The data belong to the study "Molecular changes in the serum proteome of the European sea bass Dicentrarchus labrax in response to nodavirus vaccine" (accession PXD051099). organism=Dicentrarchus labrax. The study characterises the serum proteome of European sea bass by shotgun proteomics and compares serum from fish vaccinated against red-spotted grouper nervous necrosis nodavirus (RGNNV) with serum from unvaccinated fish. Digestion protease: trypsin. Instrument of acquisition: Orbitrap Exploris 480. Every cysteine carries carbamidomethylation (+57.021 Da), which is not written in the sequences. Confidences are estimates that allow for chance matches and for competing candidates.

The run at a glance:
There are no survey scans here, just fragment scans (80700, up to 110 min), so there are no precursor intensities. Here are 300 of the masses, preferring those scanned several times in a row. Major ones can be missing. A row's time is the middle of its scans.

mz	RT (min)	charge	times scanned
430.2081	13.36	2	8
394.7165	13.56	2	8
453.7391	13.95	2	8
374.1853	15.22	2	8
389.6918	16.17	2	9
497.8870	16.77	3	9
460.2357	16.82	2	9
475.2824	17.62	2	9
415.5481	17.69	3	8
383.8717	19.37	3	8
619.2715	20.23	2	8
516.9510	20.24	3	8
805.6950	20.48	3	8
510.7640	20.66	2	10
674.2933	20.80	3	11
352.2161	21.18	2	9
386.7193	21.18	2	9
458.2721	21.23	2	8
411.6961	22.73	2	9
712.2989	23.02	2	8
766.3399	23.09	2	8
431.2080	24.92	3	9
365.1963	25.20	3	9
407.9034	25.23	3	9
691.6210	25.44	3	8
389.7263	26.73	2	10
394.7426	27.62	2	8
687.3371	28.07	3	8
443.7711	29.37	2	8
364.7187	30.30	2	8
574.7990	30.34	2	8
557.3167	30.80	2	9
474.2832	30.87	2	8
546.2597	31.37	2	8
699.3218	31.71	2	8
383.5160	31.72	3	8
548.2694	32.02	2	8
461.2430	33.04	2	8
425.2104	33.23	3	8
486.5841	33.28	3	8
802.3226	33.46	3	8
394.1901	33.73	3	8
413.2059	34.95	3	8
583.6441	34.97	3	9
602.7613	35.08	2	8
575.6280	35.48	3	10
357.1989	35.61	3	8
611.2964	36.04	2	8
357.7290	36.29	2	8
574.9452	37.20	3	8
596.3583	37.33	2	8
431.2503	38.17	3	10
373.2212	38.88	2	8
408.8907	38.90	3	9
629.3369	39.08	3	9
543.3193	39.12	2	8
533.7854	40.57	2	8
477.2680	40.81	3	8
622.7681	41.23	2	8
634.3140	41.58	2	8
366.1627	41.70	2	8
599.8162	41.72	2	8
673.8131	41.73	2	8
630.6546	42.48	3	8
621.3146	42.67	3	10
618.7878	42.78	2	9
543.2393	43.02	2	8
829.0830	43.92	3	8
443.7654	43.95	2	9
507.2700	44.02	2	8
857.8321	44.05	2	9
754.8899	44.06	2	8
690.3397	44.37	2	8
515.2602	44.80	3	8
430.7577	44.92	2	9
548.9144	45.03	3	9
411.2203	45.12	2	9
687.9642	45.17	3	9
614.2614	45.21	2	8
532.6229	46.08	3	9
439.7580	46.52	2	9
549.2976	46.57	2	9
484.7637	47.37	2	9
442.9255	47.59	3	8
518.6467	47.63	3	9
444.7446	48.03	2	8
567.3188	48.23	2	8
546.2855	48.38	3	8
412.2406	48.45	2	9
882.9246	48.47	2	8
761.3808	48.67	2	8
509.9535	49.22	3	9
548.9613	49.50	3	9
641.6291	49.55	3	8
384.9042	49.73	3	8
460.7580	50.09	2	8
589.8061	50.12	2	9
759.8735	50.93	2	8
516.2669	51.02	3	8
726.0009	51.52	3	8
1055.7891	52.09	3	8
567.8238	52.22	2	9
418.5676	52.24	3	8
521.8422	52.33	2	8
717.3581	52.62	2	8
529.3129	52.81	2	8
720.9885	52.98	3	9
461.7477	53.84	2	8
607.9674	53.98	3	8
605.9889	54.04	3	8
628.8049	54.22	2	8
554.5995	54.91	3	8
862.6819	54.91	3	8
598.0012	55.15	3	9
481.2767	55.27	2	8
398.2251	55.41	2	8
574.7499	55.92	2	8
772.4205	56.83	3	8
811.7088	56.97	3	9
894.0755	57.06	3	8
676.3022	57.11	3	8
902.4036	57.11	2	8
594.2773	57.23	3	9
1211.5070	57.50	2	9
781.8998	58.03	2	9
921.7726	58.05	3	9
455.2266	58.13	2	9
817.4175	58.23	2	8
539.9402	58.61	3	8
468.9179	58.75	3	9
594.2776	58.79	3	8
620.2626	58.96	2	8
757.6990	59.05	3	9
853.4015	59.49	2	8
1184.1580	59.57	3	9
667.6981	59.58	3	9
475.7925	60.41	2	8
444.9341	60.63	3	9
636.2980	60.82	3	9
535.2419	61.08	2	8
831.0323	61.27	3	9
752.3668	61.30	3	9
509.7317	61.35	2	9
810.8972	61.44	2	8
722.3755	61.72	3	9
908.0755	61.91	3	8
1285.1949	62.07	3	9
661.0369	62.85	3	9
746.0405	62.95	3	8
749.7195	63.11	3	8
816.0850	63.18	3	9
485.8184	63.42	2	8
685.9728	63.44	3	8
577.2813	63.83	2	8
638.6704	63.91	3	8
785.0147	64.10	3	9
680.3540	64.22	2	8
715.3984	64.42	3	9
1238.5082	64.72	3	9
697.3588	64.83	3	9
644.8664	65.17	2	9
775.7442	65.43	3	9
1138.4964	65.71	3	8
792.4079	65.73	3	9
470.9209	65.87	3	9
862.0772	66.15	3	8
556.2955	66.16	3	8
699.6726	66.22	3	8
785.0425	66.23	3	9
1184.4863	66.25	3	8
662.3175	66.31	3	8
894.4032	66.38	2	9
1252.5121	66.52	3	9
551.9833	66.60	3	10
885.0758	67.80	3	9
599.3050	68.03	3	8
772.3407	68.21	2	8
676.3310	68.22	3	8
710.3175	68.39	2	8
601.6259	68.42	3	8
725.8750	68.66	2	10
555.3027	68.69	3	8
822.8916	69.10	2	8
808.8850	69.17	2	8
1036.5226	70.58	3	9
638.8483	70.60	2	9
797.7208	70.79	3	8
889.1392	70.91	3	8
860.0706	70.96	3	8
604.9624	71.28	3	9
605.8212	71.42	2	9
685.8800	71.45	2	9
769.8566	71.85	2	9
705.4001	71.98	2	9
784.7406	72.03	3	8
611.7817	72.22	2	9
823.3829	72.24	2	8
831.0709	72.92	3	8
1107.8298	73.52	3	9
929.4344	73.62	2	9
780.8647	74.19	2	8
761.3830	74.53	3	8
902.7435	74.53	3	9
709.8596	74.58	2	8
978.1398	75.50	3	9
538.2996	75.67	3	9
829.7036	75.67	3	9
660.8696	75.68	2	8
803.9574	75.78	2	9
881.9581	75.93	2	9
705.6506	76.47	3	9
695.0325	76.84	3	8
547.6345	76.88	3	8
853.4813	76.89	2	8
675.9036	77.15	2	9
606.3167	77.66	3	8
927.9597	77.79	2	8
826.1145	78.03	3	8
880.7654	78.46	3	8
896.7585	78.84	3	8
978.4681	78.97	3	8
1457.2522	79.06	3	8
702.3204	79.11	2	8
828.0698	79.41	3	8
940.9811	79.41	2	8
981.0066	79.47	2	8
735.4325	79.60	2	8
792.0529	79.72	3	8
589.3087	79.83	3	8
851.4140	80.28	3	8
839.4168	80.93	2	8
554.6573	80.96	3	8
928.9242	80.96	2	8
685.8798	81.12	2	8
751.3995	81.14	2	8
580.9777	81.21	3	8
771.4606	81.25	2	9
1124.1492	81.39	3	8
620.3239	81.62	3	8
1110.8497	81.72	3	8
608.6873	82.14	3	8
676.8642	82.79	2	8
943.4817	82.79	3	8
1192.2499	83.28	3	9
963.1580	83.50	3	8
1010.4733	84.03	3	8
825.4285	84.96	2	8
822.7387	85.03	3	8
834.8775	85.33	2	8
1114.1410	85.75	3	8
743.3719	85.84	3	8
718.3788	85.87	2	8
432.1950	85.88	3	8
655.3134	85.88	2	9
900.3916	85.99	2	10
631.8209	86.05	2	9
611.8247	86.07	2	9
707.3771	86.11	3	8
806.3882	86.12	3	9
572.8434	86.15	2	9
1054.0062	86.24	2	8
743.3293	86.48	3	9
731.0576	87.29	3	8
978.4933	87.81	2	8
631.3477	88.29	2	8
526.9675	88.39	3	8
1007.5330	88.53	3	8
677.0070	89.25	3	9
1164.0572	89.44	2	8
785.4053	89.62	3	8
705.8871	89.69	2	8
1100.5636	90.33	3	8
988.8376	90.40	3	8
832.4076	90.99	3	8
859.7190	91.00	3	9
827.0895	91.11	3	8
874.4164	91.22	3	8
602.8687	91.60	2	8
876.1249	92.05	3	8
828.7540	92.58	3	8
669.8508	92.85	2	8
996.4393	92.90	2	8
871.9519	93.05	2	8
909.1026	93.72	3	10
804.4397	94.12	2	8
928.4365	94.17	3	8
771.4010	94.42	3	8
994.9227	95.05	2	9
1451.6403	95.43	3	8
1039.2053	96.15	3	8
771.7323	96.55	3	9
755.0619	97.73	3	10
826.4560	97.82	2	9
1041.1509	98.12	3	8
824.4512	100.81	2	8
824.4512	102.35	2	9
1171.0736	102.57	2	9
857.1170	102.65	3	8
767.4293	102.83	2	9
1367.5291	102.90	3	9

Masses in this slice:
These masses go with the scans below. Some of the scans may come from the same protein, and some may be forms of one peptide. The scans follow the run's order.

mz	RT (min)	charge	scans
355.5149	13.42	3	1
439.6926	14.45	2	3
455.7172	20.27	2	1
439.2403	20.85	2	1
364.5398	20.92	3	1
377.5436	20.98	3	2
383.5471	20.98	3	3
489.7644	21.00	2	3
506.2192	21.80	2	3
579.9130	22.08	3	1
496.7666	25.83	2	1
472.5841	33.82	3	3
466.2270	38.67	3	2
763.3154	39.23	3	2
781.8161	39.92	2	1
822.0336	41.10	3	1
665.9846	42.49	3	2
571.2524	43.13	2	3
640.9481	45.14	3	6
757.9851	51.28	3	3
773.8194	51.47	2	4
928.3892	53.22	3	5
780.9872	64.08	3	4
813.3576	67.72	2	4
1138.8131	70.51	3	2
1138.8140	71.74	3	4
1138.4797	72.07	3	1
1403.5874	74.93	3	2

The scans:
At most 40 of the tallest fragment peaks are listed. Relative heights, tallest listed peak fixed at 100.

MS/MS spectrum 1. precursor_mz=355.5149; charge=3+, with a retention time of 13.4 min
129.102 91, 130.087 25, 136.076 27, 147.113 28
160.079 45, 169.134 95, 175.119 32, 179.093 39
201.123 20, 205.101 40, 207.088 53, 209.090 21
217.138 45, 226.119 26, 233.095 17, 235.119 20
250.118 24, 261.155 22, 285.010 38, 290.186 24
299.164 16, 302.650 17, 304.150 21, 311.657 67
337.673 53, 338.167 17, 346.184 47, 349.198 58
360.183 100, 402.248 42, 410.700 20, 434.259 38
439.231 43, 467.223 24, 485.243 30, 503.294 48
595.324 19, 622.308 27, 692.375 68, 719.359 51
Fragment matches:
y1	147.113
y2	261.155
y4	485.243
y5	622.308
y5²⁺	311.657
y6	719.359
y6²⁺	360.183
y7²⁺	410.700
b3	346.184
y1-H2O	129.102
y1-NH3	130.087
y5-H2O²⁺	302.650
y8-H2O²⁺	467.223
a2	217.138
Suggested sequence: LMTPHSHNK, 0.99

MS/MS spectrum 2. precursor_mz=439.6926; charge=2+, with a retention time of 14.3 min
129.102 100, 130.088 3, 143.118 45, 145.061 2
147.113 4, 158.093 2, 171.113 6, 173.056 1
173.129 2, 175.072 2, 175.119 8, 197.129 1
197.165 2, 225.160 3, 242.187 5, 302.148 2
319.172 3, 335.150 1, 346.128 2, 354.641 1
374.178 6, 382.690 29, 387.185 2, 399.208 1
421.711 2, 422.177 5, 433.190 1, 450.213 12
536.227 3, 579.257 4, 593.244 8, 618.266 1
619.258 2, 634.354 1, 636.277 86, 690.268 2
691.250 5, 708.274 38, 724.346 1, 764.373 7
Fragment matches:
y1	175.119
y2	335.150
y4	536.227
y5	593.244
y6	708.274
y6²⁺	354.641
b2	171.113
y1-NH3	158.093
y6-H2O	690.268
y6-NH3	691.250
y6-NH3²⁺	346.128
a2	143.118
Suggested sequence: GLDGNSCR, 0.99

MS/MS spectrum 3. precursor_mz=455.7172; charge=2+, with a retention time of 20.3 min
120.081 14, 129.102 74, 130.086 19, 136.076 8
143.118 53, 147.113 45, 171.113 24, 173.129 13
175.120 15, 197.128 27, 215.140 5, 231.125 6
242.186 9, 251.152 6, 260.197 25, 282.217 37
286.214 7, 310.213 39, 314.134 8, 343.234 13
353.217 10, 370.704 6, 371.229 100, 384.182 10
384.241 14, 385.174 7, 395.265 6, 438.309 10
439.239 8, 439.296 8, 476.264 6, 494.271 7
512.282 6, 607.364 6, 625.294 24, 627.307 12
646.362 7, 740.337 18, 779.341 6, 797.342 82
Fragment matches:
y1	175.120
y5	625.294
y7	797.342
b2	171.113
y7-H2O	779.341
a2	143.118
imm Y	136.076
Suggested sequence: IGN(deam)GETYR, 0.98

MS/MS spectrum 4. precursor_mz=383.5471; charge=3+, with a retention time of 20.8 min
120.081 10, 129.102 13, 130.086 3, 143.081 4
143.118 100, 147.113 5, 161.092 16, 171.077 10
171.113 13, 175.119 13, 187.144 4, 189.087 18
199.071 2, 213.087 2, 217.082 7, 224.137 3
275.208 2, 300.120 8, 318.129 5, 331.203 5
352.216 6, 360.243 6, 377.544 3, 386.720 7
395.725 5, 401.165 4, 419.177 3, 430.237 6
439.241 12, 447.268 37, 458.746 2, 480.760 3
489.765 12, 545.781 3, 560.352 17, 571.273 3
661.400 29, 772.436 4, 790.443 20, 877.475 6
Fragment matches:
y1	175.119
y4	447.268
y4²⁺	224.137
y5	560.352
y6	661.400
y6²⁺	331.203
y7	790.443
y7²⁺	395.725
y8	877.475
y8²⁺	439.241
y9²⁺	489.765
b2	171.113
y4-NH3	430.237
y7-H2O	772.436
y7-H2O²⁺	386.720
y9-H2O²⁺	480.760
b6-H2O	571.273
a2	143.118
precursor-H2O³⁺	377.544
internal TS-CO	161.092
internal TS-H2O	171.077
internal TS	189.087
internal SE-H2O	199.071
internal SE	217.082
internal TSE-H2O	300.120
internal TSE	318.129
internal TSET	419.177
Suggested sequence: GITSETISGKR, 0.99

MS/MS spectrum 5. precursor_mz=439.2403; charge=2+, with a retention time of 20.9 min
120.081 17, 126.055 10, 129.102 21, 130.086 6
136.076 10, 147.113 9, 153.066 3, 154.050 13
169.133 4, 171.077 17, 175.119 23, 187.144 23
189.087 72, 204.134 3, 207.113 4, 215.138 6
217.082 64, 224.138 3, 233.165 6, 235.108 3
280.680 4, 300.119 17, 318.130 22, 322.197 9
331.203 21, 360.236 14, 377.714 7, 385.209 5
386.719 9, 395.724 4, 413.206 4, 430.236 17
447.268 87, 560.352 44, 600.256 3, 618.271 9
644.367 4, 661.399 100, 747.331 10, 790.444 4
Relative to scan 4, the neutral mass is about 271.15 Da lighter. Recurring here: scan 4's y1, y4, y4²⁺, y5, y6, y6²⁺, y7 and y7²⁺.
Fragment matches:
y1	175.119
y3	360.236
y4	447.268
y4²⁺	224.138
y5	560.352
y5²⁺	280.680
y6	661.399
y6²⁺	331.203
y7	790.444
y7²⁺	395.724
b2	217.082
b3	318.130
y6-NH3	644.367
y6-H2O²⁺	322.197
y7-H2O²⁺	386.719
b3-H2O	300.119
b4-H2O	413.206
a2	189.087
precursor-H2O²⁺	430.236
internal TI-CO	187.144
internal TI	215.138
Suggested sequence: SETISGKR, 0.99

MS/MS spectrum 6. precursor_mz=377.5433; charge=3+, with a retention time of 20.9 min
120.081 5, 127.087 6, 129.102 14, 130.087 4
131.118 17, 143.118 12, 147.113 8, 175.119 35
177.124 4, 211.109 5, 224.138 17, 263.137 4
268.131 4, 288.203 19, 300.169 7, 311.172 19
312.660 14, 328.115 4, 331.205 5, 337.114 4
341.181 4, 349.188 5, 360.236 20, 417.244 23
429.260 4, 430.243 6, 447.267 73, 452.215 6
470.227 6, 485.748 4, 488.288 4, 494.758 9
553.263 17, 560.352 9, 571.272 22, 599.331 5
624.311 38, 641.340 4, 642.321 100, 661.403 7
Fragment matches:
y1	175.119
y3	360.236
y4	447.267
y4²⁺	224.138
y5	560.352
y6	661.403
y6²⁺	331.205
b4	341.181
b5	470.227
b6	571.272
y4-H2O	429.260
y4-NH3	430.243
b5-H2O	452.215
b6-H2O	553.263
a2	143.118
Suggested sequence: GIT(-h2o)SETISGKR, 0.45; else GITSE(-h2o)TISGKR, 0.25; else GITS(-h2o)ETISGKR, 0.20
The fragments leave the site open.

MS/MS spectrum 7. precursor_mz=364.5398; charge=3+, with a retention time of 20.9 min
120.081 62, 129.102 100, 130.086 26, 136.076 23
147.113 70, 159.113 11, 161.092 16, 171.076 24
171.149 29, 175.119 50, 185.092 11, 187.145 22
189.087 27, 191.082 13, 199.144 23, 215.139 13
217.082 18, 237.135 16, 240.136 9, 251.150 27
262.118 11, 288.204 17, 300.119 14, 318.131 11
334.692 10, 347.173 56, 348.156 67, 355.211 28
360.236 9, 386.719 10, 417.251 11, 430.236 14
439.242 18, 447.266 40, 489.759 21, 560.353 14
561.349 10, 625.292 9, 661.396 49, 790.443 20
Against scan 4, this peptide measures about 57.02 Da lighter. The peaks in common include that scan's y1, y4, y5, y6, y7, y8²⁺ and y9²⁺.
Fragment matches:
y1	175.119
y3	360.236
y4	447.266
y5	560.353
y6	661.396
y7	790.443
y8²⁺	439.242
y9²⁺	489.759
b2	215.139
y4-NH3	430.236
y7-H2O²⁺	386.719
a2	187.145
internal TSE-H2O	300.119
internal TSE	318.131
Suggested sequence: ITSETISGKR, 0.99

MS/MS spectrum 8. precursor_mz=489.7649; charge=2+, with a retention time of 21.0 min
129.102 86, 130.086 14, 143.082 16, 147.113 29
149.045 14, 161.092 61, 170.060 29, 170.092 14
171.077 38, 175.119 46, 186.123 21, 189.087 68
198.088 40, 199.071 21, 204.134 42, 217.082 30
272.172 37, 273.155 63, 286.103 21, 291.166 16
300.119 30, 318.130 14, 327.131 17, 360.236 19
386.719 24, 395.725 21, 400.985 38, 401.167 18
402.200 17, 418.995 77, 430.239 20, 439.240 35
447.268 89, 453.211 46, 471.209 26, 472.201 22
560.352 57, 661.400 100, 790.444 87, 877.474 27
Compared with scan 5, this peptide measures about 101.05 Da heavier. The peaks in common include scan 5's y1, y3, y4, y5, y6, y7 and y7²⁺. Moved by the same mass: that scan's b2 to 318.130 (b3 here).
Fragment matches:
y1	175.119
y3	360.236
y4	447.268
y5	560.352
y6	661.400
y7	790.444
y7²⁺	395.725
y8	877.474
y8²⁺	439.240
b2	189.087
b3	318.130
y4-NH3	430.239
y7-H2O²⁺	386.719
b2-H2O	171.077
b3-H2O	300.119
b4-H2O	401.167
a2	161.092
internal GK	186.123
internal SE-H2O	199.071
internal SE	217.082
internal SGK	273.155
Suggested sequence: TSETISGKR, 0.99

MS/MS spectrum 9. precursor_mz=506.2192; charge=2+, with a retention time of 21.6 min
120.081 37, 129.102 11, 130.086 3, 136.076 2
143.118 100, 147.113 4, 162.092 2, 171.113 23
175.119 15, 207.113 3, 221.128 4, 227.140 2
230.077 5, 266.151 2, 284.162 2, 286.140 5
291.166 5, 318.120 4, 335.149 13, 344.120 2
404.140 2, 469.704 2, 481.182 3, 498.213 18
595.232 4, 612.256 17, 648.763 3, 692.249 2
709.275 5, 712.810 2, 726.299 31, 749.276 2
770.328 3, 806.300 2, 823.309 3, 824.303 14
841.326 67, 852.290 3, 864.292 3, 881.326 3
Fragment matches:
y1	175.119
y2	335.149
y3	498.213
y4	612.256
y5	726.299
y6	841.326
b2	171.113
b3	286.140
y2-NH3	318.120
y3-NH3	481.182
y4-NH3	595.232
y5-NH3	709.275
y6-H2O	823.309
y6-NH3	824.303
a2	143.118
internal DN	230.077
internal DNN	344.120
imm Y	136.076
Suggested sequence: GLDNNYCR, 0.99

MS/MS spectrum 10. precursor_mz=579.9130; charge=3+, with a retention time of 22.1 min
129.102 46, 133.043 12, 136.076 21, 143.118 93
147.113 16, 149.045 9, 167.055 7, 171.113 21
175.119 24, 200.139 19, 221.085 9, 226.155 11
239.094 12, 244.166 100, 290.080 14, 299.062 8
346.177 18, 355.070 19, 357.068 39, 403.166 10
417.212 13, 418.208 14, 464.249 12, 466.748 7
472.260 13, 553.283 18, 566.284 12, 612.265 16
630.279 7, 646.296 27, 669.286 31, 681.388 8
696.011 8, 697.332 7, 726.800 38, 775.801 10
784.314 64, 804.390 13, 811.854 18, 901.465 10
Fragment matches:
y1	175.119
y3	418.208
y5	630.279
y9²⁺	612.265
y10²⁺	669.286
y11²⁺	726.800
y12²⁺	784.314
b2	171.113
y12-NH3²⁺	775.801
a2	143.118
imm C(cam)	133.043
imm Y	136.076
Suggested sequence: GLDN(deam)NYCRNPDNER, 0.95

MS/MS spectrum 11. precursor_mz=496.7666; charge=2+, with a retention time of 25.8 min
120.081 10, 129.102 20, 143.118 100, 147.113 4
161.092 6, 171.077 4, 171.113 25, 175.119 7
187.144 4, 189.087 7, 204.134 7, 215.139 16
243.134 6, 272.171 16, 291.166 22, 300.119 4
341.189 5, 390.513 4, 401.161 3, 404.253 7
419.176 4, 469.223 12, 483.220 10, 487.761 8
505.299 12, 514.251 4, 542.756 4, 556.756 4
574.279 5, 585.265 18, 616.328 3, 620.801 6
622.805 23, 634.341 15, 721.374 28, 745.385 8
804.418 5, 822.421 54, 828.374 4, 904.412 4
Compared with scan 4, this peptide measures about 156.10 Da lighter. Recurring here: scan 4's b2. Shifted by that mass: scan 4's y4 to 291.166 (y3 here), y5 to 404.253 (y4 here), y6 to 505.299 (y5 here), y7 to 634.341 (y6 here), y8 to 721.374 (y7 here).
Fragment matches:
y1	147.113
y2	204.134
y3	291.166
y4	404.253
y5	505.299
y6	634.341
y7	721.374
y8	822.421
b2	171.113
y1-H2O	129.102
y6-H2O	616.328
y8-H2O	804.418
a2	143.118
precursor-H2O²⁺	487.761
internal TS-CO	161.092
internal TS-H2O	171.077
internal IT-CO	187.144
internal TS	189.087
internal IT	215.139
internal TSET	419.176
Suggested sequence: GITSETISGK, 0.99

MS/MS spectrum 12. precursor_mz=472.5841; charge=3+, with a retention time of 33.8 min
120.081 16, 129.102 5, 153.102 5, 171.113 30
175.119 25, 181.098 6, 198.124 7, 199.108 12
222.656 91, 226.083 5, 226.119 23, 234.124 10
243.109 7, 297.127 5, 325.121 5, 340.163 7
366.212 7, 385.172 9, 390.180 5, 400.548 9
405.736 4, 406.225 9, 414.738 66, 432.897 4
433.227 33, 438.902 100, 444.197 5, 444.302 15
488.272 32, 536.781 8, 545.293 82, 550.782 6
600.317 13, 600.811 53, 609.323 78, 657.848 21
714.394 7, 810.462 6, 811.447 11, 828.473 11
Fragment matches:
y1	175.119
y3	444.302
y3²⁺	222.656
y6²⁺	366.212
y7	828.473
y7²⁺	414.738
y8²⁺	488.272
y9²⁺	545.293
y10²⁺	609.323
y11²⁺	657.848
y11³⁺	438.902
b2	199.108
y6-NH3	714.394
y7-H2O	810.462
y7-NH3	811.447
y7-H2O²⁺	405.736
y7-NH3²⁺	406.225
y9-NH3²⁺	536.781
y10-H2O²⁺	600.317
y10-NH3²⁺	600.811
b2-H2O	181.098
a2	171.113
internal PQ-CO	198.124
internal PQ	226.119
internal QN	243.109
internal PQN	340.163
internal PTAD	385.172
internal QNF	390.180
imm F	120.081
Suggested sequence: TPQNFPTADLRR, 0.99

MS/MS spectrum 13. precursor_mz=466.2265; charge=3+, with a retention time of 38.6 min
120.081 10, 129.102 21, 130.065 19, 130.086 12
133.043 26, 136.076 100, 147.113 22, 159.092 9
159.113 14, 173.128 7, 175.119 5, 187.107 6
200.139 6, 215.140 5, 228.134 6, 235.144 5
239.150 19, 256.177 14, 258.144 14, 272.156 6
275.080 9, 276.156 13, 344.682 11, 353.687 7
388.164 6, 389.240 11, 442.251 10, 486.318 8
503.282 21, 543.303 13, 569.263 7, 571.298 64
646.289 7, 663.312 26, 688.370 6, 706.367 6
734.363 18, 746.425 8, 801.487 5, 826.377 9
Fragment matches:
y1	147.113
y2	276.156
y3	389.240
y4	503.282
y5	663.312
y6	826.377
b2	256.177
b3	442.251
b4	571.298
b5	734.363
y1-H2O	129.102
y1-NH3	130.086
y2-H2O	258.144
y5-NH3	646.289
b2-NH3	239.150
b2-NH3²⁺	120.081
a4	543.303
a5	706.367
internal NL-CO	200.139
internal NL	228.134
internal CN	275.080
internal CNL	388.164
imm C(cam)	133.043
imm Y	136.076
imm W	159.092
Suggested sequence: VRWEYCNLEK, 0.99

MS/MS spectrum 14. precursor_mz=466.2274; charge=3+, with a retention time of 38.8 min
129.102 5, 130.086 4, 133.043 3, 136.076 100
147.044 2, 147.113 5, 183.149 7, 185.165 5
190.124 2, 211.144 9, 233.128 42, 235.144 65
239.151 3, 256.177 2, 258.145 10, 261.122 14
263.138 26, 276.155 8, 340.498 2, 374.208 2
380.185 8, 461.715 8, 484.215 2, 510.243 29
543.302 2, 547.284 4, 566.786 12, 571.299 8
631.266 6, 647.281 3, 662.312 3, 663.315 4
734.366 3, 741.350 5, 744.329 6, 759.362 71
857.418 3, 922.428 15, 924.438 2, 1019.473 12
Same precursor as scan 13 and at about the same time. Recurring here: scan 13's b2, b4, b5, y1, y2 and y5.
Fragment matches:
y1	147.113
y2	276.155
y5	663.315
b2	256.177
b4	571.299
b5	734.366
y1-H2O	129.102
y1-NH3	130.086
y2-H2O	258.145
b2-NH3	239.151
a4	543.302
imm C(cam)	133.043
imm Y	136.076
Suggested sequence: VRWEYCNLEK, 0.99
Likely also present: YVLPYPDRDEK/3 at m/z 465.57, with b2 263.138, y4 547.284, y5 662.312, y6 759.362, y7 922.428, y8 1019.473

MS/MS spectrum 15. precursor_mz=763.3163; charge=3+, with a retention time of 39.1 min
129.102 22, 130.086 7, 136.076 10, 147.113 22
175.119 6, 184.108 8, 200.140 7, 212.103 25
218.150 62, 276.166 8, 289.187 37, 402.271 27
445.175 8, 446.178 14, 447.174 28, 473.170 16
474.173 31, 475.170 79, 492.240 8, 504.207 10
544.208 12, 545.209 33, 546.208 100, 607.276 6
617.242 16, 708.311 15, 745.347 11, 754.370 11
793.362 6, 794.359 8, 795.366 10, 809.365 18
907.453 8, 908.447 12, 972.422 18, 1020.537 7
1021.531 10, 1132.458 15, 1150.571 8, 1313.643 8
Fragment matches:
y1	175.119
y2	276.166
y4	492.240
y6	708.311
y7	809.365
y8	972.422
y9	1132.458
b2	212.103
a2	184.108
imm Y	136.076
Suggested sequence: NPDNERM(ox)PWCYTTDSETR, 0.99

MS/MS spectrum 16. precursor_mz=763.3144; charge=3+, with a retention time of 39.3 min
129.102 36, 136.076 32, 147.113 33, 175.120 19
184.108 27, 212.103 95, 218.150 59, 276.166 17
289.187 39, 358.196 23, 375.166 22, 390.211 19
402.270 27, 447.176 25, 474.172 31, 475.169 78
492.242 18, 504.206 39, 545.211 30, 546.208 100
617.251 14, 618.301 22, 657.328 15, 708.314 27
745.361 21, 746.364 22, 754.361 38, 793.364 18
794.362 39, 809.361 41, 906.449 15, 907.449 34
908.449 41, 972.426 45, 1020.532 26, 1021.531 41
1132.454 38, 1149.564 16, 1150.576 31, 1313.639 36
Same precursor as scan 15 and at about the same time. Shared peaks include scan 15's b2, y1, y2, y4, y6, y7, y8 and y9.
Fragment matches:
y1	175.120
y2	276.166
y4	492.242
y6	708.314
y7	809.361
y8	972.426
y9	1132.454
b2	212.103
a2	184.108
imm Y	136.076
Suggested sequence: NPDNERM(ox)PWCYTTDSETR, 0.90

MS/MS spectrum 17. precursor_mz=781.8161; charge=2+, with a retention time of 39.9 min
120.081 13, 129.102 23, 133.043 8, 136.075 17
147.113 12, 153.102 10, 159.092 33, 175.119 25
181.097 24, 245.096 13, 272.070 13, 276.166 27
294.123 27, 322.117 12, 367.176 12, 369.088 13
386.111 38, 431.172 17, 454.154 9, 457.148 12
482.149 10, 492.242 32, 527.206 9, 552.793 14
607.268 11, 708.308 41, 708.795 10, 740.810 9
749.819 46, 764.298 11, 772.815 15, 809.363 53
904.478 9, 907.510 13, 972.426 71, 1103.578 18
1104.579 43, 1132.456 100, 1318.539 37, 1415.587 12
Against scan 16, this peptide measures about 725.30 Da lighter. Shared peaks include that scan's y1, y2, y4, y7, y8 and y9.
Fragment matches:
y1	175.119
y2	276.166
y4	492.242
y5	607.268
y7	809.363
y8	972.426
y9	1132.456
y10	1318.539
y11	1415.587
b2	245.096
b3	431.172
b2-CH4SO	181.097
b3-CH4SO	367.176
b4-CH4SO	527.206
precursor-CH4SO²⁺	749.819
precursor-H2O²⁺	772.815
imm C(cam)	133.043
imm Y	136.075
imm W	159.092
Suggested sequence: M(ox)PWCYTTDSETR, 0.99

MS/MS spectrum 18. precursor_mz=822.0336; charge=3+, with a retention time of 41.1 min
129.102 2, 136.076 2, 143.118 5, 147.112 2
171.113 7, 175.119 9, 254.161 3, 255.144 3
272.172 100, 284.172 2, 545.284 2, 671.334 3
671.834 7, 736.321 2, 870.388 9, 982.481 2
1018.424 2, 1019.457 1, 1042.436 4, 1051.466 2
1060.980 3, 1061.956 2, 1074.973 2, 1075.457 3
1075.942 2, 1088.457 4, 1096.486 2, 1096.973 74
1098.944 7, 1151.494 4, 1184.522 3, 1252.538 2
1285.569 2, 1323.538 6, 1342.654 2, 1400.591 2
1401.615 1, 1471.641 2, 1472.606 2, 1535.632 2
Fragment matches:
y1	175.119
y2	272.172
b7	870.388
b9	1042.436
b18²⁺	1096.973
y2-H2O	254.161
y2-NH3	255.144
b11-NH3	1252.538
b18-NH3²⁺	1088.457
imm Y	136.076
Suggested sequence: NLCRNPDGDRAPWCYTTDPR, 0.60

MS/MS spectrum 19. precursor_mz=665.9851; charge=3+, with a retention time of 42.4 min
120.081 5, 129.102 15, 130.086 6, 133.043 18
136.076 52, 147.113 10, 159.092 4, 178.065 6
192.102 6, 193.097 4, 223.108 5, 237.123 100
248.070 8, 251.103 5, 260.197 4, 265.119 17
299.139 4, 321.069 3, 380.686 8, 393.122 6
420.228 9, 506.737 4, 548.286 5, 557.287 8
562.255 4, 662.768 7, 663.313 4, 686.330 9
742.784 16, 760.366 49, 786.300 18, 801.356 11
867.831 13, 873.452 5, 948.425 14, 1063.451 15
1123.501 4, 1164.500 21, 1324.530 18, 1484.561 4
Fragment matches:
y1	147.113
y2	260.197
y5	548.286
y6	663.313
y7	760.366
y7²⁺	380.686
y8	873.452
b8	1123.501
b8²⁺	562.255
y1-H2O	129.102
y1-NH3	130.086
imm C(cam)	133.043
imm Y	136.076
imm W	159.092
Suggested sequence: NKKWDYCQIPDCAGLK, 0.90
Likely also present: TYYSCCTDFDEHCLK/3 at m/z 666.93, with b2 265.119, y3 420.228, y4 557.287, y5 686.330, y6 801.356, y7 948.425, y8 1063.451, y9 1164.500, y10 1324.530, y11 1484.561

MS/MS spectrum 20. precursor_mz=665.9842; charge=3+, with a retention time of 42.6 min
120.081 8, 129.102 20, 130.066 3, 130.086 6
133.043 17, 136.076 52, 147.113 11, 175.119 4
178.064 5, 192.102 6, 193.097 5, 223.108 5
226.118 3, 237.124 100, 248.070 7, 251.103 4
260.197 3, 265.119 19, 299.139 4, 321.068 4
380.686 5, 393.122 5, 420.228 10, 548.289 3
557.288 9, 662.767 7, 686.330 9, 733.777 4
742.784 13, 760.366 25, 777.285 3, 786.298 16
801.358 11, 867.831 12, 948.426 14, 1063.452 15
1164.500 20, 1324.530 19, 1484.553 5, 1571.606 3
Same precursor as scan 19 and at about the same time. Recurring here: scan 19's y1, y2, y5, y7 and y7²⁺.
Fragment matches:
y1	147.113
y2	260.197
y5	548.289
y7	760.366
y7²⁺	380.686
y1-H2O	129.102
y1-NH3	130.086
b2-NH3	226.118
imm C(cam)	133.043
imm Y	136.076
Suggested sequence: NKKWDYCQIPDCAGLK, 0.90
Likely also present: TYYSCCTDFDEHCLK/3 at m/z 666.93, with b2 265.119, y3 420.228, y4 557.288, y5 686.330, y6 801.358, y7 948.426, y8 1063.452, y9 1164.500, y10 1324.530, y11 1484.553

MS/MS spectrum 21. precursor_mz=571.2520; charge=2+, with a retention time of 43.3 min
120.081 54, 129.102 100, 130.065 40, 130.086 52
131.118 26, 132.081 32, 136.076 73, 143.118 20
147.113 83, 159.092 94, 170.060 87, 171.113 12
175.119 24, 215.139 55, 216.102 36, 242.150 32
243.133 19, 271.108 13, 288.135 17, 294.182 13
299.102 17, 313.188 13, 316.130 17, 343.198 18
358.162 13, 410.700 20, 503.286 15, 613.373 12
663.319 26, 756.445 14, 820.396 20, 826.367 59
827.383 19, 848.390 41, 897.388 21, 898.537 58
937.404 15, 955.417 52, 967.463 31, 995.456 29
Compared with scan 13, this peptide measures about 255.17 Da lighter. Shared peaks include scan 13's y1, y4, y5 and y6. Shifted by that mass: scan 13's b4 to 316.130 (b2 here).
Fragment matches:
y1	147.113
y4	503.286
y5	663.319
y6	826.367
y7	955.417
b2	316.130
y1-H2O	129.102
y1-NH3	130.086
y7-H2O	937.404
a2	288.135
imm Y	136.076
imm W	159.092
Suggested sequence: WEYCNLEK, 0.99

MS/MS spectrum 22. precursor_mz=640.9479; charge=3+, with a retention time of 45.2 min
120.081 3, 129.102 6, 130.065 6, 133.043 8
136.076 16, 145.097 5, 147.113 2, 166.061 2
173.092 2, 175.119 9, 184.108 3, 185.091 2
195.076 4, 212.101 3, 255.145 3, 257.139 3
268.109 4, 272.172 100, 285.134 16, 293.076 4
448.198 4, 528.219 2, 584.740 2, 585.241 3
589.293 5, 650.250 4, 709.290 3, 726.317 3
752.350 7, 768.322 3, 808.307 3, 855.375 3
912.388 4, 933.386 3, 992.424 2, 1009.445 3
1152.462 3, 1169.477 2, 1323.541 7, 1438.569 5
Fragment matches:
y1	175.119
y2	272.172
y5	589.293
y6	752.350
y7	912.388
y14²⁺	855.375
b2	212.101
b7	726.317
b9	1009.445
b10	1169.477
b10²⁺	585.241
y2-NH3	255.145
b2-NH3	195.076
b7-NH3	709.290
b9-NH3	992.424
b10-NH3	1152.462
a2	184.108
imm C(cam)	133.043
imm Y	136.076
Suggested sequence: NPDGDRAPWCYTTDPR, 0.90

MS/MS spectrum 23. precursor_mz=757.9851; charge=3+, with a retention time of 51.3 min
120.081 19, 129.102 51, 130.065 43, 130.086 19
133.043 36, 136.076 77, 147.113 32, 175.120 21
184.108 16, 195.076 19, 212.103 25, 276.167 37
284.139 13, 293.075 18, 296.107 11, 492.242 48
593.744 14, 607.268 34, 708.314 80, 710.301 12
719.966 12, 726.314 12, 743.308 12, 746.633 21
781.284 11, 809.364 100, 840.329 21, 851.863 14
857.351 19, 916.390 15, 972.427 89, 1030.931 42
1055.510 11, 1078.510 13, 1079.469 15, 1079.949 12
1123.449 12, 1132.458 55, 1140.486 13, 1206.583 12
Relative to scan 16, the neutral mass is about 15.99 Da lighter. The peaks in common include scan 16's b2, y1, y2, y4, y6, y7, y8 and y9.
Fragment matches:
y1	175.120
y2	276.167
y4	492.242
y5	607.268
y6	708.314
y7	809.364
y8	972.427
y9	1132.458
y13²⁺	851.863
y14²⁺	916.390
y16²⁺	1030.931
y17³⁺	719.966
b2	212.103
b6	726.314
b7	857.351
b9	1140.486
b2-NH3	195.076
b7-NH3	840.329
b9-NH3	1123.449
a2	184.108
internal PW	284.139
imm C(cam)	133.043
imm Y	136.076
Suggested sequence: NPDNERMPWCYTTDSETR, 0.99

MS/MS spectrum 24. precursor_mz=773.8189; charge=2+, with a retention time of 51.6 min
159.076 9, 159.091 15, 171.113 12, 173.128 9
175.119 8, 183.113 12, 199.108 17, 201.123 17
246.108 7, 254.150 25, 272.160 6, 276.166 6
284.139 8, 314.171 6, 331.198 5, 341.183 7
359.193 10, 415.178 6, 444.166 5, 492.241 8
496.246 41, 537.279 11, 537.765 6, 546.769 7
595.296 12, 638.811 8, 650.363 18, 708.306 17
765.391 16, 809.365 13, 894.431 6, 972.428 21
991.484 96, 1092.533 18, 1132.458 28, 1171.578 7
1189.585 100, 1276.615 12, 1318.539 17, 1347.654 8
Compared with scan 17, this peptide measures about 15.99 Da lighter. Shared peaks include that scan's y1, y2, y4, y7, y8, y9 and y10. Moved by the same mass: that scan's b3 to 415.178.
Fragment matches:
y1	175.119
y2	276.166
y4	492.241
y7	809.365
y8	972.428
y9	1132.458
y10	1318.539
b3	415.178
imm W	159.091
Suggested sequence: MPWCYTTDSETR, 0.99
Likely also present: LSASPTPEDLGYAAR/2 at m/z 774.39, with b2 201.123, b3 272.160, b4 359.193, y5 537.279, y6 650.363, y7 765.391, y8 894.431, y9 991.484, y10 1092.533, y11 1189.585, y12 1276.615, y13 1347.654

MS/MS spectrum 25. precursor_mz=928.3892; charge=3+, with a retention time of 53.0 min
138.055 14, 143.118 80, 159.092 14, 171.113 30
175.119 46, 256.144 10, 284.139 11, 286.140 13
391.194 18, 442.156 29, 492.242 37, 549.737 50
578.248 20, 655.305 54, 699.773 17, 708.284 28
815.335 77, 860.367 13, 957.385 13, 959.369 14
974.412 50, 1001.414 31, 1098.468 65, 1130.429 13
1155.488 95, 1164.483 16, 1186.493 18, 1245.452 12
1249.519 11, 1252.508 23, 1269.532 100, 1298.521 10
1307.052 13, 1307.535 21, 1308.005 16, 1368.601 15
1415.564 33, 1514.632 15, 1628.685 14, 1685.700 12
Fragment matches:
y1	175.119
y3	391.194
y4	492.242
y5	655.305
y6	815.335
y7	1001.414
y8	1098.468
y8²⁺	549.737
y9	1155.488
y9²⁺	578.248
y10	1269.532
y11	1368.601
y21²⁺	1249.519
b2	171.113
b3	286.140
b8	860.367
b9	974.412
b11	1186.493
b13	1415.564
b13²⁺	708.284
b14	1514.632
b15	1628.685
b16	1685.700
y10-NH3	1252.508
y22-NH3²⁺	1298.521
b9-NH3	957.385
b13-NH3²⁺	699.773
a2	143.118
internal PW-CO	256.144
internal PW	284.139
internal PDND	442.156
imm W	159.092
Suggested sequence: GLDGNSCRNPDNDVNGPWCYTTDR, 0.99

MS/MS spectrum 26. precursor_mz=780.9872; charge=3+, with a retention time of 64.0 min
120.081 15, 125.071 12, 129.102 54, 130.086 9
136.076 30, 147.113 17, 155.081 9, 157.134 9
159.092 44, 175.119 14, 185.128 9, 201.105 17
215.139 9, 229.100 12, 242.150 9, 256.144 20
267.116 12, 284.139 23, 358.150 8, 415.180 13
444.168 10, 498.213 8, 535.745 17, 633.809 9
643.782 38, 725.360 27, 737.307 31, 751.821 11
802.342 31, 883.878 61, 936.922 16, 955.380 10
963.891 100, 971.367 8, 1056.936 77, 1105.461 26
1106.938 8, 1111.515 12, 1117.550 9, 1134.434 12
Fragment matches:
y1	175.119
y3	498.213
y7²⁺	535.745
y9²⁺	643.782
y11²⁺	751.821
y12²⁺	802.342
y13²⁺	883.878
y14²⁺	963.891
y15²⁺	1056.936
y16²⁺	1105.461
y16³⁺	737.307
b2	229.100
b3	415.180
y14-NH3²⁺	955.380
a2	201.105
internal PW-CO	256.144
internal PW	284.139
internal PWC	444.168
imm Y	136.076
imm W	159.092
Suggested sequence: MPWCYTTDSETRWEYCR, 0.99

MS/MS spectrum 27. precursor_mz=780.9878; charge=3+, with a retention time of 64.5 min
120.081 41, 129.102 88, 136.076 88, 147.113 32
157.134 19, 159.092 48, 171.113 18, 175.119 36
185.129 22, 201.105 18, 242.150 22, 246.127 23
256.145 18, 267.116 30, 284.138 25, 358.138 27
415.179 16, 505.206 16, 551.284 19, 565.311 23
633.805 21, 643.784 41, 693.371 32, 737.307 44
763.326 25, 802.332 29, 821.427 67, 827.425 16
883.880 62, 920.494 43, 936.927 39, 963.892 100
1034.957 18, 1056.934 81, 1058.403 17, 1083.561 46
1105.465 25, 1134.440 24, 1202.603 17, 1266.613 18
Same precursor as scan 26 and at about the same time. The peaks in common include that scan's b3, y1, y9²⁺, y13²⁺, y14²⁺, y15²⁺, y16²⁺ and y16³⁺.
Fragment matches:
y1	175.119
y9²⁺	643.784
y13²⁺	883.880
y14²⁺	963.892
y15²⁺	1056.934
y16²⁺	1105.465
y16³⁺	737.307
b3	415.179
a2	201.105
imm Y	136.076
imm W	159.092
Suggested sequence: MPWCYTTDSETRWEYCR, 0.90

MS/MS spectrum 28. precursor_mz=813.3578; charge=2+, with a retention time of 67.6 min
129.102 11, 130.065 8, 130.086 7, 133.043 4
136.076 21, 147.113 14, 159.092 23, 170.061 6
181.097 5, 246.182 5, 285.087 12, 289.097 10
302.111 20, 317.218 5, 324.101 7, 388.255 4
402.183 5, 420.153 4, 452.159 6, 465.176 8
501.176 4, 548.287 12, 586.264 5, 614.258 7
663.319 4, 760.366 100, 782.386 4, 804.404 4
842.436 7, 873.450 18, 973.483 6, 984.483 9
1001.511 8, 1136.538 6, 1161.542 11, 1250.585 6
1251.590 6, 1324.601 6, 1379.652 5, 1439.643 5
Against scan 20, the neutral mass is about 370.23 Da lighter. The peaks in common include that scan's y1, y5 and y7.
Fragment matches:
y1	147.113
y3	317.218
y4	388.255
y5	548.287
y6	663.319
y7	760.366
y8	873.450
y9	1001.511
y10	1161.542
y11	1324.601
y12	1439.643
b2	302.111
b3	465.176
y1-H2O	129.102
y1-NH3	130.086
y9-NH3	984.483
internal CQ	289.097
internal YC	324.101
internal CQI	402.183
internal YCQ	452.159
internal PDCAG	501.176
internal PDCAGL	614.258
imm C(cam)	133.043
imm Y	136.076
imm W	159.092
Suggested sequence: WDYCQIPDCAGLK, 0.99

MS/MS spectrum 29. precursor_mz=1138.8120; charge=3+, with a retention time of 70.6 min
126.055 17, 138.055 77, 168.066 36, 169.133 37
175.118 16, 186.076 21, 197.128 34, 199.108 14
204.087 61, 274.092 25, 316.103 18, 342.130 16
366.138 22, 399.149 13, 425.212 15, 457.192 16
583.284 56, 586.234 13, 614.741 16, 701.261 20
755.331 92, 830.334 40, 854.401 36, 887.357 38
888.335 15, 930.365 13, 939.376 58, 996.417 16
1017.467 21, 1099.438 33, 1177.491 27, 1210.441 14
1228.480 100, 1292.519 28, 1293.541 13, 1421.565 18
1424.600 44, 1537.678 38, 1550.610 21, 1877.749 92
Fragment matches:
y1	175.118
y3	425.212
y5	583.284
y7	755.331
y8	854.401
y9	1017.467
y10	1177.491
y11	1292.519
y12	1421.565
y13	1550.610
y16	1877.749
y16²⁺	939.376
b2	197.128
b8	830.334
b9	887.357
b11	1099.438
b12	1228.480
b14	1424.600
b15	1537.678
y16-H2O²⁺	930.365
a2	169.133
internal PT	199.108
internal PDE	342.130
internal GPDE	399.149
internal PTEE	457.192
internal PTEEE	586.234
internal PTEEED	701.261
Suggested sequence: VPTCEN(deam)GAGPDEPVIPTEEEDCYVGDGTSYR, 0.90

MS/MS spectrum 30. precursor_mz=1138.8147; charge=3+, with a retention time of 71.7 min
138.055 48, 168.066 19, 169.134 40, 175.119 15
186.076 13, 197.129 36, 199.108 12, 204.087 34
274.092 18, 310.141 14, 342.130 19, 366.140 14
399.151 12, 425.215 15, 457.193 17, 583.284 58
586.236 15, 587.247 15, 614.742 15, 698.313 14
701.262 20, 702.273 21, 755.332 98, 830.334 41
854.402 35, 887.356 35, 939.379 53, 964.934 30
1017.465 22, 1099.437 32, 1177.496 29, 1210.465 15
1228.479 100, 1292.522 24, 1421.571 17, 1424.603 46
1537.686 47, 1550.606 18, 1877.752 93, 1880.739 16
Same precursor as scan 29. Recurring here: scan 29's y8, y9, y10, y11, y12, y13, y16 and y16²⁺.
Fragment matches:
y1	175.119
y3	425.215
y5	583.284
y6	698.313
y7	755.332
y8	854.402
y9	1017.465
y10	1177.496
y11	1292.522
y12	1421.571
y13	1550.606
y16	1877.752
y16²⁺	939.379
b2	197.129
b5	587.247
b6	702.273
b8	830.334
b9	887.356
b11	1099.437
b12	1228.479
b14	1424.603
b15	1537.686
b12-H2O	1210.465
a2	169.134
internal PT	199.108
internal PDE	342.130
internal GPDE	399.151
internal PTEE	457.193
internal PTEEE	586.236
internal PTEEED	701.262
Suggested sequence: VPTCEN(deam)GAGPDEPVIPTEEEDCYVGDGTSYR, 0.90; else PVTCEN(deam)GAGPDEPVIPTEEEDCYVGDGTSYR, 0.05
The order of two neighbouring residues is in doubt.

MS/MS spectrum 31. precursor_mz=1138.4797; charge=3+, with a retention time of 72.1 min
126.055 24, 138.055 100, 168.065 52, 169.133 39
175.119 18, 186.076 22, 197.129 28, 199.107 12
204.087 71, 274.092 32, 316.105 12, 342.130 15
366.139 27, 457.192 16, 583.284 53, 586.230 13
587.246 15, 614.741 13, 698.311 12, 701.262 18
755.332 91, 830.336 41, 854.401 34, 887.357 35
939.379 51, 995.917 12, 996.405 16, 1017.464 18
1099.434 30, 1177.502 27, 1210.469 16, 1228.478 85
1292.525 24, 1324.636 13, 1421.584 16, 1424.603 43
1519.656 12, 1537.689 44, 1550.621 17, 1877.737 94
Against scan 29, the neutral mass is about 1.00 Da lighter. Shared peaks include that scan's y8, y9, y10, y11, y12, y13, y16 and y16²⁺.
Fragment matches:
y1	175.119
y5	583.284
y6	698.311
y7	755.332
y8	854.401
y9	1017.464
y10	1177.502
y11	1292.525
y12	1421.584
y13	1550.621
y16	1877.737
y16²⁺	939.379
y17²⁺	995.917
b2	197.129
b5	587.246
b12-NH3	1210.469
b15-NH3	1519.656
a2	169.133
internal PT	199.107
internal PDE	342.130
internal PTEE	457.192
internal PTEEED	701.262
Suggested sequence: VPTCENGAGPDEPVIPTEEEDCYVGDGTSYR, 0.90

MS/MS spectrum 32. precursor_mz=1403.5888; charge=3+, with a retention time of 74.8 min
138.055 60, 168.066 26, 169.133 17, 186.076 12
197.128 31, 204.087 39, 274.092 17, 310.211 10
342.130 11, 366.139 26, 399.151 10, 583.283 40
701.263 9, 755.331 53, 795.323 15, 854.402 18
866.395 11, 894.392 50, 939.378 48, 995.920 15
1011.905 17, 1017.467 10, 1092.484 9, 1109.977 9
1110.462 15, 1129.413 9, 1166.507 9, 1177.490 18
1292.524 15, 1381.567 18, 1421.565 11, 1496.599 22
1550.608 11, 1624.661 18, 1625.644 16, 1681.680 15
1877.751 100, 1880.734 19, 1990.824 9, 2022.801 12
Compared with scan 30, this peptide measures about 794.32 Da heavier. Recurring here: scan 30's y8, y9, y10, y11, y12, y13, y16 and y16²⁺. Moved by the same mass: scan 30's b5 to 1381.567 (b10 here), b6 to 1496.599 (b11 here), b8 to 1624.661 (b13 here), b9 to 1681.680 (b14 here), b12 to 2022.801 (b17 here).
Fragment matches:
y5	583.283
y7	755.331
y8	854.402
y9	1017.467
y10	1177.490
y11	1292.524
y12	1421.565
y13	1550.608
y16	1877.751
y16²⁺	939.378
y17	1990.824
y17²⁺	995.920
b5	795.323
b6	894.392
b8	1092.484
b10	1381.567
b11	1496.599
b13	1624.661
b14	1681.680
b17	2022.801
b17²⁺	1011.905
b19²⁺	1109.977
b20²⁺	1166.507
a6	866.395
internal VP-CO	169.133
internal VP	197.128
internal PVI	310.211
internal PDE	342.130
internal GPDE	399.151
internal PTEEED	701.263
Suggested sequence: WEYCRVPTCEN(deam)GAGPDEPVIPTEEEDCYVGDGTSYR, 0.98

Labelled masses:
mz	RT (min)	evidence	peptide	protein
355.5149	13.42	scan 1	LMTPHSHNK	plg
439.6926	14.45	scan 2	GLDGNSCR	plg
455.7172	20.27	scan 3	IGN(deam)GETYR	plg
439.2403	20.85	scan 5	SETISGKR	plg
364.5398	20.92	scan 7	ITSETISGKR	plg
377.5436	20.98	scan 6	GIT(-h2o)SETISGKR (site uncertain)	plg
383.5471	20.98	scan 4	GITSETISGKR	plg
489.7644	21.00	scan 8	TSETISGKR	plg
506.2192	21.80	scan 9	GLDNNYCR	plg
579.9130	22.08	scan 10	GLDN(deam)NYCRNPDNER	plg
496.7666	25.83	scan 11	GITSETISGK	plg
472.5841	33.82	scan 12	TPQNFPTADLRR	plg
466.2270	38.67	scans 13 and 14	VRWEYCNLEK	plg
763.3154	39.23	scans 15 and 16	NPDNERM(ox)PWCYTTDSETR	plg
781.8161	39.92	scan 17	M(ox)PWCYTTDSETR	plg
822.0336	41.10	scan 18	NLCRNPDGDRAPWCYTTDPR (uncertain)	plg, if the peptide is right
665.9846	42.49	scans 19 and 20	NKKWDYCQIPDCAGLK	plg
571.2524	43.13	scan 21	WEYCNLEK	plg
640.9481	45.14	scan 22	NPDGDRAPWCYTTDPR	plg
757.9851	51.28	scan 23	NPDNERMPWCYTTDSETR	plg
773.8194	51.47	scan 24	MPWCYTTDSETR	plg
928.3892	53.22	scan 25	GLDGNSCRNPDNDVNGPWCYTTDR	plg
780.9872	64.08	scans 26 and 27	MPWCYTTDSETRWEYCR	plg
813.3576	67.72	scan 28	WDYCQIPDCAGLK	plg
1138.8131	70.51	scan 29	VPTCEN(deam)GAGPDEPVIPTEEEDCYVGDGTSYR	plg
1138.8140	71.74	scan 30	VPTCEN(deam)GAGPDEPVIPTEEEDCYVGDGTSYR	plg
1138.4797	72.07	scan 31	VPTCENGAGPDEPVIPTEEEDCYVGDGTSYR	plg
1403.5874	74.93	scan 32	WEYCRVPTCEN(deam)GAGPDEPVIPTEEEDCYVGDGTSYR	plg

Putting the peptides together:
- Scans 1, 2, 3, 4, 5, 6, 7, 8, 9, 10, 11, 12, 13, 14, 15, 16, 17, 19, 20, 21, 22, 23, 24, 25, 26, 27, 28, 29, 30, 31 and 32: 22 peptides of Plasminogen (plg, A0A8C4EQB9). These scans cover residues 314-386, 392-412, 417-442, 480-487 and 522-561 of its 805 residues. Scan 18 may belong here too.